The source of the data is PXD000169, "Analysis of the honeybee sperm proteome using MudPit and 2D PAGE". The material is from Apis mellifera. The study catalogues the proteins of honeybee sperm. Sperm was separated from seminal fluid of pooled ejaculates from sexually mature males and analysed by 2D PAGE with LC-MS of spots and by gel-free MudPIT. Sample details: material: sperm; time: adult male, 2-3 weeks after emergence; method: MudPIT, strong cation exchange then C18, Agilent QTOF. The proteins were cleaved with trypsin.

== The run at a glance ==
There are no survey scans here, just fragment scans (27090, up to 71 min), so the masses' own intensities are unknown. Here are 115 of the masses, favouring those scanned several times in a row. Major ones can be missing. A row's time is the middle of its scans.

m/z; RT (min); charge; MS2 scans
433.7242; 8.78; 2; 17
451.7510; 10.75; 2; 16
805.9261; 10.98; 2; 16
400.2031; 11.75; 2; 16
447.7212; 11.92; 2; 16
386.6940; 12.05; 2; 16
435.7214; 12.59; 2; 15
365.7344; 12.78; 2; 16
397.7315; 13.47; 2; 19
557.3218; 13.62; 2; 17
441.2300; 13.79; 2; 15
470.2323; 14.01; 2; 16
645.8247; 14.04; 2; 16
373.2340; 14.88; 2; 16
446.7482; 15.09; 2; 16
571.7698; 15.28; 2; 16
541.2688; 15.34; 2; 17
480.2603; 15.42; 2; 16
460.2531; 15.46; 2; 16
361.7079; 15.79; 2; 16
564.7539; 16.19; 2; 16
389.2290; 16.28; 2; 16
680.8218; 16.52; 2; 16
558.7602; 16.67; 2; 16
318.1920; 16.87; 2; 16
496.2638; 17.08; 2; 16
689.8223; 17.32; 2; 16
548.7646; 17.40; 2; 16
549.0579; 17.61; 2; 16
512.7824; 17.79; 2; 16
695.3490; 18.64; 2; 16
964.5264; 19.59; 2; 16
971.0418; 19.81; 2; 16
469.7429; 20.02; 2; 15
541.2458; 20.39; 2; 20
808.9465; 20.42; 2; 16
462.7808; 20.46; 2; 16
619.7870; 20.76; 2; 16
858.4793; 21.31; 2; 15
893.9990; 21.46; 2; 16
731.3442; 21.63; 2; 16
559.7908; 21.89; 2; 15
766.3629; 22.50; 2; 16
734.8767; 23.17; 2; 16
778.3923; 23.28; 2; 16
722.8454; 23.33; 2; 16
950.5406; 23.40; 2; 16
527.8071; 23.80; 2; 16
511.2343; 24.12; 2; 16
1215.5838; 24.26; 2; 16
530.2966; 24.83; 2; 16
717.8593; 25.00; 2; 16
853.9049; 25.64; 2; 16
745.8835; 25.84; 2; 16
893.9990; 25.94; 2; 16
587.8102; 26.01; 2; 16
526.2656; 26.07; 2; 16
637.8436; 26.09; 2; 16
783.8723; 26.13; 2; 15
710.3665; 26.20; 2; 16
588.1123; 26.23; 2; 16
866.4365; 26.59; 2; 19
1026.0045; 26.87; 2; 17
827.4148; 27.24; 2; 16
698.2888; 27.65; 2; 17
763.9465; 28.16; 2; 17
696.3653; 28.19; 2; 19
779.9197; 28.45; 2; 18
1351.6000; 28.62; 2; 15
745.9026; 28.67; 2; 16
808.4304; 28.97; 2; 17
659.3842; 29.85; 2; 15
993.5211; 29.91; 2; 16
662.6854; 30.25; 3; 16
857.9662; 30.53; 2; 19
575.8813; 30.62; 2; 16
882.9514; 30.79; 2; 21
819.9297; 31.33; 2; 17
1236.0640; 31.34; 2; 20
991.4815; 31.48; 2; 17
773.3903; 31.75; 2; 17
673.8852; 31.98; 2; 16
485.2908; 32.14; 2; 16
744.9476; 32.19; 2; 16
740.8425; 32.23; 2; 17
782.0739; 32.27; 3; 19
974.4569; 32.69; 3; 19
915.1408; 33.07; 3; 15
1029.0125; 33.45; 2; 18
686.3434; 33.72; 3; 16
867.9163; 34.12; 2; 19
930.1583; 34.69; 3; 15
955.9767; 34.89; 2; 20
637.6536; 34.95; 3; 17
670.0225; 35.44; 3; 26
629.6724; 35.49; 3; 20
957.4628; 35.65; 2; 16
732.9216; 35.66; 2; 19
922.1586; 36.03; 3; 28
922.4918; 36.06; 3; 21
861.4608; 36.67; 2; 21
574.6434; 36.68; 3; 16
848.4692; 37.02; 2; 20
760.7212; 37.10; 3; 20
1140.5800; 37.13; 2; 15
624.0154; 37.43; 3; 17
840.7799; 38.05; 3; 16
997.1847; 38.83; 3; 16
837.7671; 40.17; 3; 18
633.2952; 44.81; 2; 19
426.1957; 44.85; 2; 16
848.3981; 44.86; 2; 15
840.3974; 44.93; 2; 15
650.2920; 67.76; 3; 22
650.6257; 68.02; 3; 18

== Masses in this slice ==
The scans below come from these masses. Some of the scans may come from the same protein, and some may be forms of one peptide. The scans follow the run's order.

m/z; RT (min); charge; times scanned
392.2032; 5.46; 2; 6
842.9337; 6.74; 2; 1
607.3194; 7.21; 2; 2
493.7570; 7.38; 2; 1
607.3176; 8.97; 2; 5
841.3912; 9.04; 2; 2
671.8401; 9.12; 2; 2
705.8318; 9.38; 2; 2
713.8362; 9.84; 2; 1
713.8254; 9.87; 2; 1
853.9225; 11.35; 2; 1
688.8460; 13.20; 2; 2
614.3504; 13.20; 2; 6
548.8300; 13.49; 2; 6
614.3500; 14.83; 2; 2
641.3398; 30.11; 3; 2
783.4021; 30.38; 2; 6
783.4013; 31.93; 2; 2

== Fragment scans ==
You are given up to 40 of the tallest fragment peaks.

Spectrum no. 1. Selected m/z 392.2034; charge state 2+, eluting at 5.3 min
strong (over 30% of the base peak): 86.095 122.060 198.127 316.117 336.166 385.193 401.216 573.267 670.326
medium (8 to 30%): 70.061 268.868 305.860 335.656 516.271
First choice: IPGDPER
Chance of being right: 99%
Also possible: none
Peak annotations: 401.216 -> y(3), 573.267 -> y(5), 670.326 -> y(6), 335.656 -> y(6)++, 86.095 -> Imm-L/I

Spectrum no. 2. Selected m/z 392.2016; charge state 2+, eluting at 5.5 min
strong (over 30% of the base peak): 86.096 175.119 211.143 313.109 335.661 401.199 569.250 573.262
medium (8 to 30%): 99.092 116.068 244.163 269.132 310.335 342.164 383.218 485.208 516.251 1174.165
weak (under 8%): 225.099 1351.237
First choice: IPGDPER
Chance of being right: 99%
Also possible: none
Peak annotations: 175.119 -> y(1), 516.251 -> y(4), 573.262 -> y(5), 335.661 -> y(6)++, 211.143 -> b(2), 86.096 -> Imm-L/I

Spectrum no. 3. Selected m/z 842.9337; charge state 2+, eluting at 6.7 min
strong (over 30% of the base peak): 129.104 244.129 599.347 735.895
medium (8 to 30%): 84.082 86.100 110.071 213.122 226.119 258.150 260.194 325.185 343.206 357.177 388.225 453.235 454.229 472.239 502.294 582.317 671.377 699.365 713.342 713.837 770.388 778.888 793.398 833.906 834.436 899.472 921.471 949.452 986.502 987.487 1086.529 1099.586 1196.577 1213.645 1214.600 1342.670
First choice: VDKEGGISYHPNQLK
Chance of being right: 99%
Also possible: none
Peak annotations: 260.194 -> y(2), 502.294 -> y(4), 599.347 -> y(5), 899.472 -> y(7), 986.502 -> y(8), 1099.586 -> y(9), 1213.645 -> y(11), 1342.670 -> y(12), 735.895 -> y(13)++, 793.398 -> y(14)++, 472.239 -> b(4), 699.365 -> b(7), 949.452 -> b(9), 1086.529 -> b(10), 713.342 -> b(13)++, 129.104 -> y(1)-H2O, 582.317 -> y(5)-NH3, 1196.577 -> y(11)-NH3, 325.185 -> b(3)-H2O, 454.229 -> b(4)-H2O, 671.377 -> a(7), 921.471 -> a(9), 834.436 -> parent-NH3++, 244.129 -> internal-DK, 357.177 -> internal-EGGI, 84.082 -> Imm-K-NH3, 110.071 -> Imm-H, 713.837 -> b(13)++ isotope

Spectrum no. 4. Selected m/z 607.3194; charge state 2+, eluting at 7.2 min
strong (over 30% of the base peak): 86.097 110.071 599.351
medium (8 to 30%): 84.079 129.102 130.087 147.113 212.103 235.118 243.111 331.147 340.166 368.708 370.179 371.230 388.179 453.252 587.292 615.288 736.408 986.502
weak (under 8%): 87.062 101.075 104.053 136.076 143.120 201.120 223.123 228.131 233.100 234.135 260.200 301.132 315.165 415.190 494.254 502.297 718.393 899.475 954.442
Compared with scan 3, this peptide measures about 471.23 Da lighter. Shared peaks include that scan's y(4), y(5), y(7) and y(8). Shifted by that mass: scan 3's b(7) to 228.131 (b(3) here), b(10) to 615.288 (b(6) here).
First choice: GGISYHPNQLK
Chance of being right: 99%
Also possible: none
Peak annotations: 147.113 -> y(1), 502.297 -> y(4), 599.351 -> y(5), 736.408 -> y(6), 368.708 -> y(6)++, 899.475 -> y(7), 986.502 -> y(8), 228.131 -> b(3), 315.165 -> b(4), 615.288 -> b(6), 954.442 -> b(9), 129.102 -> y(1)-H2O, 130.087 -> y(1)-NH3, 371.230 -> y(3)-NH3, 587.292 -> a(6), 201.120 -> internal-IS, 212.103 -> internal-PN, 235.118 -> internal-HP, 243.111 -> internal-NQ, 301.132 -> internal-YH, 340.166 -> internal-PNQ, 453.252 -> internal-PNQL, 84.079 -> Imm-K-NH3, 86.097 -> Imm-L/I, 110.071 -> Imm-H, 136.076 -> Imm-Y

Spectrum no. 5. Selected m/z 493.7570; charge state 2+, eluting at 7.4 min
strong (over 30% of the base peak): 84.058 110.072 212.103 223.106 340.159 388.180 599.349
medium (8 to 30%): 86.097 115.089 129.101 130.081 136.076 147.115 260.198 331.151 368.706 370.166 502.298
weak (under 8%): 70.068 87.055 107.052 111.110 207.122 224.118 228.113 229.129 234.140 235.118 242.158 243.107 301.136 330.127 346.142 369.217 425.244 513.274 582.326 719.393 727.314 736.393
Compared with scan 4, this peptide measures about 227.12 Da lighter. The peaks in common include scan 4's y(1), y(4), y(5), y(6) and y(6)++. Shifted by that mass: that scan's b(9) to 727.314 (b(6) here).
First choice: SYHPNQLK
Chance of being right: 99%
Also possible: none
Peak annotations: 147.115 -> y(1), 260.198 -> y(2), 502.298 -> y(4), 599.349 -> y(5), 736.393 -> y(6), 368.706 -> y(6)++, 243.107 -> b(4)++, 727.314 -> b(6), 129.101 -> y(1)-H2O, 130.081 -> y(1)-NH3, 582.326 -> y(5)-NH3, 719.393 -> y(6)-NH3, 223.106 -> a(2), 207.122 -> internal-HP-CO, 212.103 -> internal-PN, 235.118 -> internal-HP, 340.159 -> internal-PNQ, 70.068 -> Imm-P, 86.097 -> Imm-L/I, 87.055 -> Imm-N, 110.072 -> Imm-H, 136.076 -> Imm-Y

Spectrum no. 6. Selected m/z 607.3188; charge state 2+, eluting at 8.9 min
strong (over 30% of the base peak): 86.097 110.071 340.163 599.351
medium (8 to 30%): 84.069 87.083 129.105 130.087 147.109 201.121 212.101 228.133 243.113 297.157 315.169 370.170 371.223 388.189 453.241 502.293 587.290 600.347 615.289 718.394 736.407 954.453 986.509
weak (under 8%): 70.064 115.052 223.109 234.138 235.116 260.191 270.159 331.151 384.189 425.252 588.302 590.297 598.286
Same precursor as scan 4, but 2 min later. Recurring here: scan 4's b(4), b(6), b(9), y(1), y(4), y(5), y(6) and y(8).
First choice: GGISYHPNQLK
Chance of being right: 99%
Also possible: none
Peak annotations: 147.109 -> y(1), 260.191 -> y(2), 502.293 -> y(4), 599.351 -> y(5), 736.407 -> y(6), 986.509 -> y(8), 115.052 -> b(2), 228.133 -> b(3), 315.169 -> b(4), 615.289 -> b(6), 954.453 -> b(9), 129.105 -> y(1)-H2O, 130.087 -> y(1)-NH3, 371.223 -> y(3)-NH3, 297.157 -> b(4)-H2O, 587.290 -> a(6), 201.121 -> internal-IS, 212.101 -> internal-PN, 235.116 -> internal-HP, 243.113 -> internal-NQ, 340.163 -> internal-PNQ, 453.241 -> internal-PNQL, 70.064 -> Imm-P, 86.097 -> Imm-L/I, 110.071 -> Imm-H, 588.302 -> a(6) isotope, 600.347 -> y(5) isotope

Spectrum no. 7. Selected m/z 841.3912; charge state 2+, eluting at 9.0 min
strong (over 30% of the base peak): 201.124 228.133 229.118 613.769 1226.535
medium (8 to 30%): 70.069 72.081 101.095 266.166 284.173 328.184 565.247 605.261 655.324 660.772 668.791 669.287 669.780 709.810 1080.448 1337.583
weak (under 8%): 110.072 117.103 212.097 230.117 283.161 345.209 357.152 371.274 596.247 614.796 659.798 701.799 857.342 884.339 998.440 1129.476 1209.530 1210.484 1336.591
First choice: DIVQPMNNDFHSHK
Chance of being right: 99%
Also possible: none
Peak annotations: 284.173 -> y(2), 655.324 -> y(5), 998.440 -> y(8), 1129.476 -> y(9), 565.247 -> y(9)++, 1226.535 -> y(10), 613.769 -> y(10)++, 229.118 -> b(2), 328.184 -> b(3), 605.261 -> y(10)-NH3++, 1336.591 -> y(11)-H2O, 1337.583 -> y(11)-NH3, 668.791 -> y(11)-H2O++, 669.287 -> y(11)-NH3++, 201.124 -> a(2), 228.133 -> internal-VQ, 357.152 -> internal-QPM, 72.081 -> Imm-V, 110.072 -> Imm-H, 230.117 -> b(2) isotope, 669.780 -> y(11)-NH3++ isotope

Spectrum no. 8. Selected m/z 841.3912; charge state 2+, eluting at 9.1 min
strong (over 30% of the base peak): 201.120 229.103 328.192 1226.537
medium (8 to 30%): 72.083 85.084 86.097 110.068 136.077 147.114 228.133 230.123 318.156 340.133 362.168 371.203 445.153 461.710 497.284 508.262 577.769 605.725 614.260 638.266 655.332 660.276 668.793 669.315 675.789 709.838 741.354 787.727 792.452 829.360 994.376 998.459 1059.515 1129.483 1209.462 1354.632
Same precursor as scan 7 and at about the same time. Recurring here: scan 7's b(3), y(5), y(8), y(9) and y(10).
First choice: DIVQPMNNDFHSHK
Chance of being right: 99%
Also possible: none
Peak annotations: 147.114 -> y(1), 371.203 -> y(3), 508.262 -> y(4), 655.332 -> y(5), 998.459 -> y(8), 1129.483 -> y(9), 1226.537 -> y(10), 328.192 -> b(3), 668.793 -> y(11)-H2O++, 201.120 -> a(2), 228.133 -> internal-VQ, 229.103 -> internal-PM, 72.083 -> Imm-V, 86.097 -> Imm-L/I

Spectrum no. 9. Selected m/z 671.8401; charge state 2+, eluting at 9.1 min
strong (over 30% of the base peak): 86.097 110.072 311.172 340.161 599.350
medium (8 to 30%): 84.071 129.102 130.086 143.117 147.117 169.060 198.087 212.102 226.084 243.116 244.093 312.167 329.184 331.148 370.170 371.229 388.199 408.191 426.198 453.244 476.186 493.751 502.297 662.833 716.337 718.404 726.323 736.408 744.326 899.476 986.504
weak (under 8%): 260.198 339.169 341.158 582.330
Compared with scan 4, this peptide measures about 129.04 Da heavier. The peaks in common include that scan's y(4), y(5), y(6), y(7) and y(8). Moved by the same mass: scan 4's b(6) to 744.326 (b(7) here).
First choice: EGGISYHPNQLK
Chance of being right: 99%
Also possible: none
Peak annotations: 260.198 -> y(2), 502.297 -> y(4), 599.350 -> y(5), 736.408 -> y(6), 899.476 -> y(7), 986.504 -> y(8), 493.751 -> y(8)++, 244.093 -> b(3), 744.326 -> b(7), 129.102 -> y(1)-H2O, 130.086 -> y(1)-NH3, 371.229 -> y(3)-NH3, 582.330 -> y(5)-NH3, 169.060 -> b(2)-H2O, 226.084 -> b(3)-H2O, 339.169 -> b(4)-H2O, 426.198 -> b(5)-H2O, 726.323 -> b(7)-H2O, 716.337 -> a(7), 662.833 -> parent-H2O++, 212.102 -> internal-PN, 340.161 -> internal-PNQ, 453.244 -> internal-PNQL, 86.097 -> Imm-L/I, 110.072 -> Imm-H

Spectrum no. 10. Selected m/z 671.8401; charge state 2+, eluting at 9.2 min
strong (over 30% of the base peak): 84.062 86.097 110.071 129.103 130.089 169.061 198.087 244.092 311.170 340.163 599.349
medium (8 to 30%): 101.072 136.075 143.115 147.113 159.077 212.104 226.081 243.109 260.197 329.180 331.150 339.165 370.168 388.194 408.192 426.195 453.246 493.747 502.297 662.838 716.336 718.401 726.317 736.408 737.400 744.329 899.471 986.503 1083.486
The same precursor as scan 9 and at about the same time. Shared peaks include that scan's b(3), b(7), y(2), y(4), y(5), y(6), y(7) and y(8).
First choice: EGGISYHPNQLK
Chance of being right: 99%
Also possible: none
Peak annotations: 147.113 -> y(1), 260.197 -> y(2), 502.297 -> y(4), 599.349 -> y(5), 736.408 -> y(6), 899.471 -> y(7), 986.503 -> y(8), 244.092 -> b(3), 744.329 -> b(7), 1083.486 -> b(10), 129.103 -> y(1)-H2O, 169.061 -> b(2)-H2O, 226.081 -> b(3)-H2O, 339.165 -> b(4)-H2O, 426.195 -> b(5)-H2O, 726.317 -> b(7)-H2O, 159.077 -> a(2), 716.336 -> a(7), 662.838 -> parent-H2O++, 212.104 -> internal-PN, 243.109 -> internal-NQ, 340.163 -> internal-PNQ, 453.246 -> internal-PNQL, 86.097 -> Imm-L/I, 101.072 -> Imm-Q, 110.071 -> Imm-H, 136.075 -> Imm-Y, 737.400 -> y(6) isotope

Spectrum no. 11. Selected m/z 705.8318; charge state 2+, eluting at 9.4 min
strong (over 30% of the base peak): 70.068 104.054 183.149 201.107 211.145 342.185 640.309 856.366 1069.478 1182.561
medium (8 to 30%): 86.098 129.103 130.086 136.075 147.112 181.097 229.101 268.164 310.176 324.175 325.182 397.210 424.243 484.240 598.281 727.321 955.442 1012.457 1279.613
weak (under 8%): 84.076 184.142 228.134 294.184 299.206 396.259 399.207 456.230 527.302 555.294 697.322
First choice: MPLGGVEENSSYK
Chance of being right: 99%
Also possible: none
Peak annotations: 147.112 -> y(1), 310.176 -> y(2), 397.210 -> y(3), 484.240 -> y(4), 598.281 -> y(5), 727.321 -> y(6), 856.366 -> y(7), 955.442 -> y(8), 1012.457 -> y(9), 1069.478 -> y(10), 1182.561 -> y(11), 1279.613 -> y(12), 640.309 -> y(12)++, 229.101 -> b(2), 342.185 -> b(3), 399.207 -> b(4), 456.230 -> b(5), 555.294 -> b(6), 129.103 -> y(1)-H2O, 130.086 -> y(1)-NH3, 324.175 -> b(3)-H2O, 201.107 -> a(2), 527.302 -> a(6), 697.322 -> parent-NH3++, 183.149 -> internal-PL-CO, 211.145 -> internal-PL, 228.134 -> internal-LGG, 268.164 -> internal-PLG, 325.182 -> internal-PLGG, 86.098 -> Imm-L/I, 104.054 -> Imm-M, 136.075 -> Imm-Y

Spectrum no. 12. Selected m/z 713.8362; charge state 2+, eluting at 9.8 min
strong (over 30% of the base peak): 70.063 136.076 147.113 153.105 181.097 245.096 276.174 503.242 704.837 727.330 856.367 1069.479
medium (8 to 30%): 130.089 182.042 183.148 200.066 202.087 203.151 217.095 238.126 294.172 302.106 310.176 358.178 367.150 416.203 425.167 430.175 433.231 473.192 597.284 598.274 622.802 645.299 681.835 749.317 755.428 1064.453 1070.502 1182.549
Relative to scan 11, the neutral mass is about 16.01 Da heavier. Shared peaks include scan 11's y(1), y(2), y(5), y(6), y(7), y(10) and y(11).
First choice: M(ox)PLGGVEENSSYK
Chance of being right: 85%
Also possible: none
Peak annotations: 147.113 -> y(1), 310.176 -> y(2), 598.274 -> y(5), 727.330 -> y(6), 856.367 -> y(7), 1069.479 -> y(10), 1182.549 -> y(11), 245.096 -> b(2), 358.178 -> b(3), 130.089 -> y(1)-NH3, 181.097 -> b(2)-CH4SO, 681.835 -> parent-CH4SO++, 70.063 -> Imm-P, 136.076 -> Imm-Y

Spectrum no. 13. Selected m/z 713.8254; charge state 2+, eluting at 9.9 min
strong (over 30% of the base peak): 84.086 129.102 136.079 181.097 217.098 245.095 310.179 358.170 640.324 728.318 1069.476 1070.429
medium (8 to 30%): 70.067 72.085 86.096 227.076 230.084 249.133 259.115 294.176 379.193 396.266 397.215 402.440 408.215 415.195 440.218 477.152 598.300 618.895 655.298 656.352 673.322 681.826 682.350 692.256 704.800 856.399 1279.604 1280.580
The same precursor as scan 12 and at about the same time. The peaks in common include that scan's b(2), b(3), y(2) and y(10).
First choice: M(ox)PLGGVEENSSYK
Chance of being right: 99%
Also possible: none
Peak annotations: 310.179 -> y(2), 397.215 -> y(3), 598.300 -> y(5), 856.399 -> y(7), 1069.476 -> y(10), 1279.604 -> y(12), 640.324 -> y(12)++, 245.095 -> b(2), 358.170 -> b(3), 415.195 -> b(4), 1280.580 -> b(12), 129.102 -> y(1)-H2O, 379.193 -> y(3)-H2O, 181.097 -> b(2)-CH4SO, 682.350 -> b(7)-H2O, 217.098 -> a(2), 704.800 -> parent-H2O++, 70.067 -> Imm-P, 86.096 -> Imm-L/I, 136.079 -> Imm-Y

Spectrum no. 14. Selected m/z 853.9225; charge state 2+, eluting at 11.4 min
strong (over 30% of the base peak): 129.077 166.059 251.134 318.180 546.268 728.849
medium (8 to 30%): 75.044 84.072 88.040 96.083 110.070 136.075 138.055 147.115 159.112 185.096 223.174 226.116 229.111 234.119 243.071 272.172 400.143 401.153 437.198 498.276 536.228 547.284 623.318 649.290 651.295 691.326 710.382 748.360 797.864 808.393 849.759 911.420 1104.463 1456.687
First choice: LHPDGEHLVYPMGNK
Chance of being right: 90%
Also possible: none
Peak annotations: 147.115 -> y(1), 318.180 -> y(3), 546.268 -> y(5), 808.393 -> y(7), 1456.687 -> y(13), 728.849 -> y(13)++, 649.290 -> b(6), 88.040 -> Imm-D, 110.070 -> Imm-H, 136.075 -> Imm-Y

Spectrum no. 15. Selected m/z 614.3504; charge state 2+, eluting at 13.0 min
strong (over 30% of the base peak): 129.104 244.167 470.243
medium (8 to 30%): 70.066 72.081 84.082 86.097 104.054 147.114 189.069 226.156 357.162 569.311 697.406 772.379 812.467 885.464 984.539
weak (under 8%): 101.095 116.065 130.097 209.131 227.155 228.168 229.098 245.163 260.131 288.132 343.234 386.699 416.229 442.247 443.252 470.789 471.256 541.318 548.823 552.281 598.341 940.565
First choice: MGVKPMQLVPK
Chance of being right: 99%
Also possible: none
Peak annotations: 147.114 -> y(1), 244.167 -> y(2), 343.234 -> y(3), 812.467 -> y(7), 940.565 -> y(8), 470.789 -> y(8)++, 548.823 -> y(10)++, 189.069 -> b(2), 288.132 -> b(3), 416.229 -> b(4), 772.379 -> b(7), 386.699 -> b(7)++, 885.464 -> b(8), 443.252 -> b(8)++, 984.539 -> b(9), 541.318 -> b(10)++, 129.104 -> y(1)-H2O, 226.156 -> y(2)-H2O, 228.168 -> internal-VK, 229.098 -> internal-PM, 357.162 -> internal-PMQ, 470.243 -> internal-PMQL, 569.311 -> internal-PMQLV, 70.066 -> Imm-P, 72.081 -> Imm-V, 84.082 -> Imm-K-NH3, 86.097 -> Imm-L/I, 104.054 -> Imm-M, 227.155 -> y(2)-H2O isotope

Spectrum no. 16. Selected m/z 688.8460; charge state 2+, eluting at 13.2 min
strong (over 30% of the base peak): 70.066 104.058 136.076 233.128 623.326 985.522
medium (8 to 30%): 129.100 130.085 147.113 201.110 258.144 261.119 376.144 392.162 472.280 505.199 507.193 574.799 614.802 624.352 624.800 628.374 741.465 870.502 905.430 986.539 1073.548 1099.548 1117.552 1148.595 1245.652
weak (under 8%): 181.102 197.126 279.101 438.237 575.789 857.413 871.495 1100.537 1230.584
First choice: MPYDELRPVEK
Chance of being right: 99%
Also possible: none
Peak annotations: 147.113 -> y(1), 472.280 -> y(4), 628.374 -> y(5), 741.465 -> y(6), 870.502 -> y(7), 985.522 -> y(8), 1148.595 -> y(9), 574.799 -> y(9)++, 1245.652 -> y(10), 623.326 -> y(10)++, 392.162 -> b(3), 507.193 -> b(4), 905.430 -> b(7), 1230.584 -> b(10), 129.100 -> y(1)-H2O, 130.085 -> y(1)-NH3, 258.144 -> y(2)-H2O, 614.802 -> y(10)-NH3++, 201.110 -> a(2), 197.126 -> internal-PV, 233.128 -> internal-PY-CO, 261.119 -> internal-PY, 279.101 -> internal-YD, 376.144 -> internal-PYD, 505.199 -> internal-PYDE, 70.066 -> Imm-P, 136.076 -> Imm-Y, 871.495 -> y(7) isotope, 986.539 -> y(8) isotope

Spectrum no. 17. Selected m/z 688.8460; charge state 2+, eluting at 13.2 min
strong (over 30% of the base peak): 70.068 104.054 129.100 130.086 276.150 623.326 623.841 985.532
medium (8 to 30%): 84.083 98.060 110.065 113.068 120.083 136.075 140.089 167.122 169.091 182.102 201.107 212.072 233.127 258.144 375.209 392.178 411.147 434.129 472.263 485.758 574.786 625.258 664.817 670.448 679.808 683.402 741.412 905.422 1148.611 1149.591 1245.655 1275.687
The same precursor as scan 16 and at about the same time. Recurring here: that scan's b(7), y(8), y(9), y(9)++, y(10) and y(10)++.
First choice: MPYDELRPVEK
Chance of being right: 99%
Also possible: none
Peak annotations: 276.150 -> y(2), 375.209 -> y(3), 472.263 -> y(4), 985.532 -> y(8), 1148.611 -> y(9), 574.786 -> y(9)++, 1245.655 -> y(10), 623.326 -> y(10)++, 392.178 -> b(3), 905.422 -> b(7), 129.100 -> y(1)-H2O, 130.086 -> y(1)-NH3, 258.144 -> y(2)-H2O, 201.107 -> a(2), 84.083 -> Imm-K-NH3, 104.054 -> Imm-M, 136.075 -> Imm-Y

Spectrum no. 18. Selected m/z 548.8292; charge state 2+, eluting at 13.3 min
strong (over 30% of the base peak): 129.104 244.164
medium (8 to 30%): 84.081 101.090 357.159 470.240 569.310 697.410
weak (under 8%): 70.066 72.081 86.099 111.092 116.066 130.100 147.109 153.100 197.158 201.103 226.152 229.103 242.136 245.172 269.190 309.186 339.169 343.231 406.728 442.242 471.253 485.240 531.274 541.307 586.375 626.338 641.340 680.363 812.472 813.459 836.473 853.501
Against scan 15, the neutral mass is about 131.04 Da lighter. The peaks in common include that scan's y(1), y(2), y(3) and y(7). Moved by the same mass: that scan's b(7) to 641.340 (b(6) here), b(9) to 853.501 (b(8) here).
First choice: GVKPMQLVPK
Chance of being right: 99%
Also possible: none
Peak annotations: 147.109 -> y(1), 244.164 -> y(2), 343.231 -> y(3), 812.472 -> y(7), 406.728 -> y(7)++, 641.340 -> b(6), 853.501 -> b(8), 226.152 -> y(2)-H2O, 836.473 -> b(8)-NH3, 129.104 -> a(2), 201.103 -> internal-PM-CO, 229.103 -> internal-PM, 357.159 -> internal-PMQ, 470.240 -> internal-PMQL, 569.310 -> internal-PMQLV, 70.066 -> Imm-P, 72.081 -> Imm-V, 84.081 -> Imm-K-NH3, 245.172 -> y(2) isotope

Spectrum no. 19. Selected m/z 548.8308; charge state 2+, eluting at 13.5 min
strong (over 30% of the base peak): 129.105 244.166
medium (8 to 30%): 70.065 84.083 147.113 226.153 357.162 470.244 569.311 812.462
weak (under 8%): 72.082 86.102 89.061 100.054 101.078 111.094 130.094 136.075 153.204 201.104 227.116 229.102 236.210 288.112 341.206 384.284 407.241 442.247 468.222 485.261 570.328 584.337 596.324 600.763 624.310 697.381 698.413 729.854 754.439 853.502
Same precursor as scan 18 and at about the same time. The peaks in common include scan 18's b(8), y(1), y(2) and y(7).
First choice: GVKPMQLVPK
Chance of being right: 80%
Also possible: none
Peak annotations: 147.113 -> y(1), 244.166 -> y(2), 812.462 -> y(7), 754.439 -> b(7), 853.502 -> b(8), 226.153 -> y(2)-H2O, 624.310 -> b(6)-NH3, 129.105 -> a(2), 201.104 -> internal-PM-CO, 229.102 -> internal-PM, 357.162 -> internal-PMQ, 470.244 -> internal-PMQL, 485.261 -> internal-KPMQ, 569.311 -> internal-PMQLV, 70.065 -> Imm-P, 72.082 -> Imm-V, 84.083 -> Imm-K-NH3

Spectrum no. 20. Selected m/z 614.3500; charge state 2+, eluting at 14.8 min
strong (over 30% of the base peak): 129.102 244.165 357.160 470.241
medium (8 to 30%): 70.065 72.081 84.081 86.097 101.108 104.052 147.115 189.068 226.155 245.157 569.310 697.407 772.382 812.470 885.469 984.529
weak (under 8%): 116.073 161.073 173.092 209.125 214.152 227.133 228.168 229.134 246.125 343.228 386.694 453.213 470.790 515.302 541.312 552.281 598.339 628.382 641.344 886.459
The same precursor as scan 15, but 2 min later. Shared peaks include that scan's b(8), b(9), b(10)++, y(1), y(2), y(3), y(7) and y(8)++.
First choice: MGVKPMQLVPK
Chance of being right: 99%
Also possible: none
Peak annotations: 147.115 -> y(1), 244.165 -> y(2), 343.228 -> y(3), 812.470 -> y(7), 470.790 -> y(8)++, 189.068 -> b(2), 772.382 -> b(7), 386.694 -> b(7)++, 885.469 -> b(8), 984.529 -> b(9), 541.312 -> b(10)++, 129.102 -> y(1)-H2O, 226.155 -> y(2)-H2O, 227.133 -> y(2)-NH3, 161.073 -> a(2), 228.168 -> internal-VK, 357.160 -> internal-PMQ, 470.241 -> internal-PMQL, 569.310 -> internal-PMQLV, 70.065 -> Imm-P, 72.081 -> Imm-V, 84.081 -> Imm-K-NH3, 86.097 -> Imm-L/I, 101.108 -> Imm-K, 104.052 -> Imm-M, 886.459 -> b(8) isotope

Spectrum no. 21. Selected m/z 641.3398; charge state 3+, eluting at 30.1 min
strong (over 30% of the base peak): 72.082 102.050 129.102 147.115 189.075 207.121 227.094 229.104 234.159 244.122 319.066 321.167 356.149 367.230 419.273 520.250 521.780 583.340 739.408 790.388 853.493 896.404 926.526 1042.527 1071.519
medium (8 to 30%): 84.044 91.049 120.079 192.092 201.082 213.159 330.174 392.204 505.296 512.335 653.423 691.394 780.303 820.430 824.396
First choice: MGKPEEVAEVISFLASSK
Chance of being right: 90%
Also possible: none
Peak annotations: 147.115 -> y(1), 321.167 -> y(3), 392.204 -> y(4), 505.296 -> y(5), 739.408 -> y(7), 189.075 -> b(2), 129.102 -> y(1)-H2O, 824.396 -> b(8)-H2O, 356.149 -> internal-PEE, 72.082 -> Imm-V, 84.044 -> Imm-E-H2O, 120.079 -> Imm-F

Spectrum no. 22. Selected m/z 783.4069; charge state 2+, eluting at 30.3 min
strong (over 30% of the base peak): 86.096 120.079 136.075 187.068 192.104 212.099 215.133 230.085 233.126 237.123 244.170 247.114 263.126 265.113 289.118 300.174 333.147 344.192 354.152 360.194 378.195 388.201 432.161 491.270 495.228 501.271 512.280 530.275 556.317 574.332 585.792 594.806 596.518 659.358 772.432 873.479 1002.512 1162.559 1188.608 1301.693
First choice: YTLWETIFGPNPK
Chance of being right: 99%
Also possible: none
Peak annotations: 244.170 -> y(2), 512.280 -> y(5), 659.358 -> y(6), 772.432 -> y(7), 873.479 -> y(8), 1002.512 -> y(9), 1188.608 -> y(10), 594.806 -> y(10)++, 1301.693 -> y(11), 265.113 -> b(2), 378.195 -> b(3), 585.792 -> y(10)-H2O++, 247.114 -> b(2)-H2O, 360.194 -> b(3)-H2O, 237.123 -> a(2), 212.099 -> internal-PN, 300.174 -> internal-LW, 86.096 -> Imm-L/I, 120.079 -> Imm-F, 136.075 -> Imm-Y

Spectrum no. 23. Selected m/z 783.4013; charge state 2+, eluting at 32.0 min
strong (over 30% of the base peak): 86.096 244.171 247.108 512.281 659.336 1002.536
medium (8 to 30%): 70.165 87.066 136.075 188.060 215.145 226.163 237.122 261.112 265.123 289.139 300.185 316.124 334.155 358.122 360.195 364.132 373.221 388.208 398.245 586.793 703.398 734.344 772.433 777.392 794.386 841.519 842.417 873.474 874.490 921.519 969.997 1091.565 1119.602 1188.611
The same precursor as scan 22, but 2 min later. The peaks in common include that scan's y(2), y(5), y(7), y(8) and y(10).
First choice: YTLWETIFGPNPK
Chance of being right: 99%
Also possible: none
Peak annotations: 244.171 -> y(2), 512.281 -> y(5), 659.336 -> y(6), 772.433 -> y(7), 873.474 -> y(8), 1002.536 -> y(9), 1188.611 -> y(10), 265.123 -> b(2), 794.386 -> b(6), 247.108 -> b(2)-H2O, 360.195 -> b(3)-H2O, 237.122 -> a(2), 215.145 -> internal-TL, 86.096 -> Imm-L/I, 136.075 -> Imm-Y, 874.490 -> y(8) isotope

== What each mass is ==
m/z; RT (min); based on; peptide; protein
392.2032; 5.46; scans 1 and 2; IPGDPER; Uncharacterized protein LOC410520 (A0A7M7R6S7)
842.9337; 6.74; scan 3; VDKEGGISYHPNQLK; Uncharacterized protein LOC410520 (A0A7M7R6S7)
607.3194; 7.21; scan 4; GGISYHPNQLK; Uncharacterized protein LOC410520 (A0A7M7R6S7)
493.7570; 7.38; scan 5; SYHPNQLK; Uncharacterized protein LOC410520 (A0A7M7R6S7)
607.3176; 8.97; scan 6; GGISYHPNQLK; Uncharacterized protein LOC410520 (A0A7M7R6S7)
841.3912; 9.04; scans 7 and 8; DIVQPMNNDFHSHK; Uncharacterized protein LOC724258 (A0A7M7IEY6)
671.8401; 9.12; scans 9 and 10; EGGISYHPNQLK; Uncharacterized protein LOC410520 (A0A7M7R6S7)
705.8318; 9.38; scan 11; MPLGGVEENSSYK; Uncharacterized protein LOC410520 (A0A7M7R6S7)
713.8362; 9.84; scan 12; M(ox)PLGGVEENSSYK; Uncharacterized protein LOC410520 (A0A7M7R6S7)
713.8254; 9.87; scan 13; M(ox)PLGGVEENSSYK; Uncharacterized protein LOC410520 (A0A7M7R6S7)
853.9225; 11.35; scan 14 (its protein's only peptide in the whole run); LHPDGEHLVYPMGNK; Cilia- and flagella-associated protein 52 (A0A7M7MWA5) (rests on one peptide)
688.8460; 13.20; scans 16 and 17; MPYDELRPVEK; Uncharacterized protein LOC724258 (A0A7M7IEY6)
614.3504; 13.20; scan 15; MGVKPMQLVPK; Uncharacterized protein LOC410520 (A0A7M7R6S7)
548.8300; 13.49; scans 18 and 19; GVKPMQLVPK; Uncharacterized protein LOC410520 (A0A7M7R6S7)
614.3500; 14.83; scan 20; MGVKPMQLVPK; Uncharacterized protein LOC410520 (A0A7M7R6S7)
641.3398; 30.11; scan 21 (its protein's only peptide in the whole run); MGKPEEVAEVISFLASSK; (3R)-3-hydroxyacyl-CoA dehydrogenase (A0A7M7GJY4) (rests on one peptide)
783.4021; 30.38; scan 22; YTLWETIFGPNPK; Uncharacterized protein LOC724258 (A0A7M7IEY6)
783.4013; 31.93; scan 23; YTLWETIFGPNPK; Uncharacterized protein LOC724258 (A0A7M7IEY6)

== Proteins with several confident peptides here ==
- Scans 1, 2, 3, 4, 5, 6, 9, 10, 11, 12, 13, 15, 18 and 20: 8 peptides of Uncharacterized protein LOC410520 (LOC410520, A0A7M7R6S7). These scans cover residues 300-312, 388-394, 400-414 and 423-433 of its 434 residues. Scan 19 may belong here too.
- Scans 7, 8, 16, 17, 22 and 23: 3 peptides of Uncharacterized protein LOC724258 (LOC724258, A0A7M7IEY6). These scans cover residues 120-132, 237-247 and 262-275 of its 348 residues.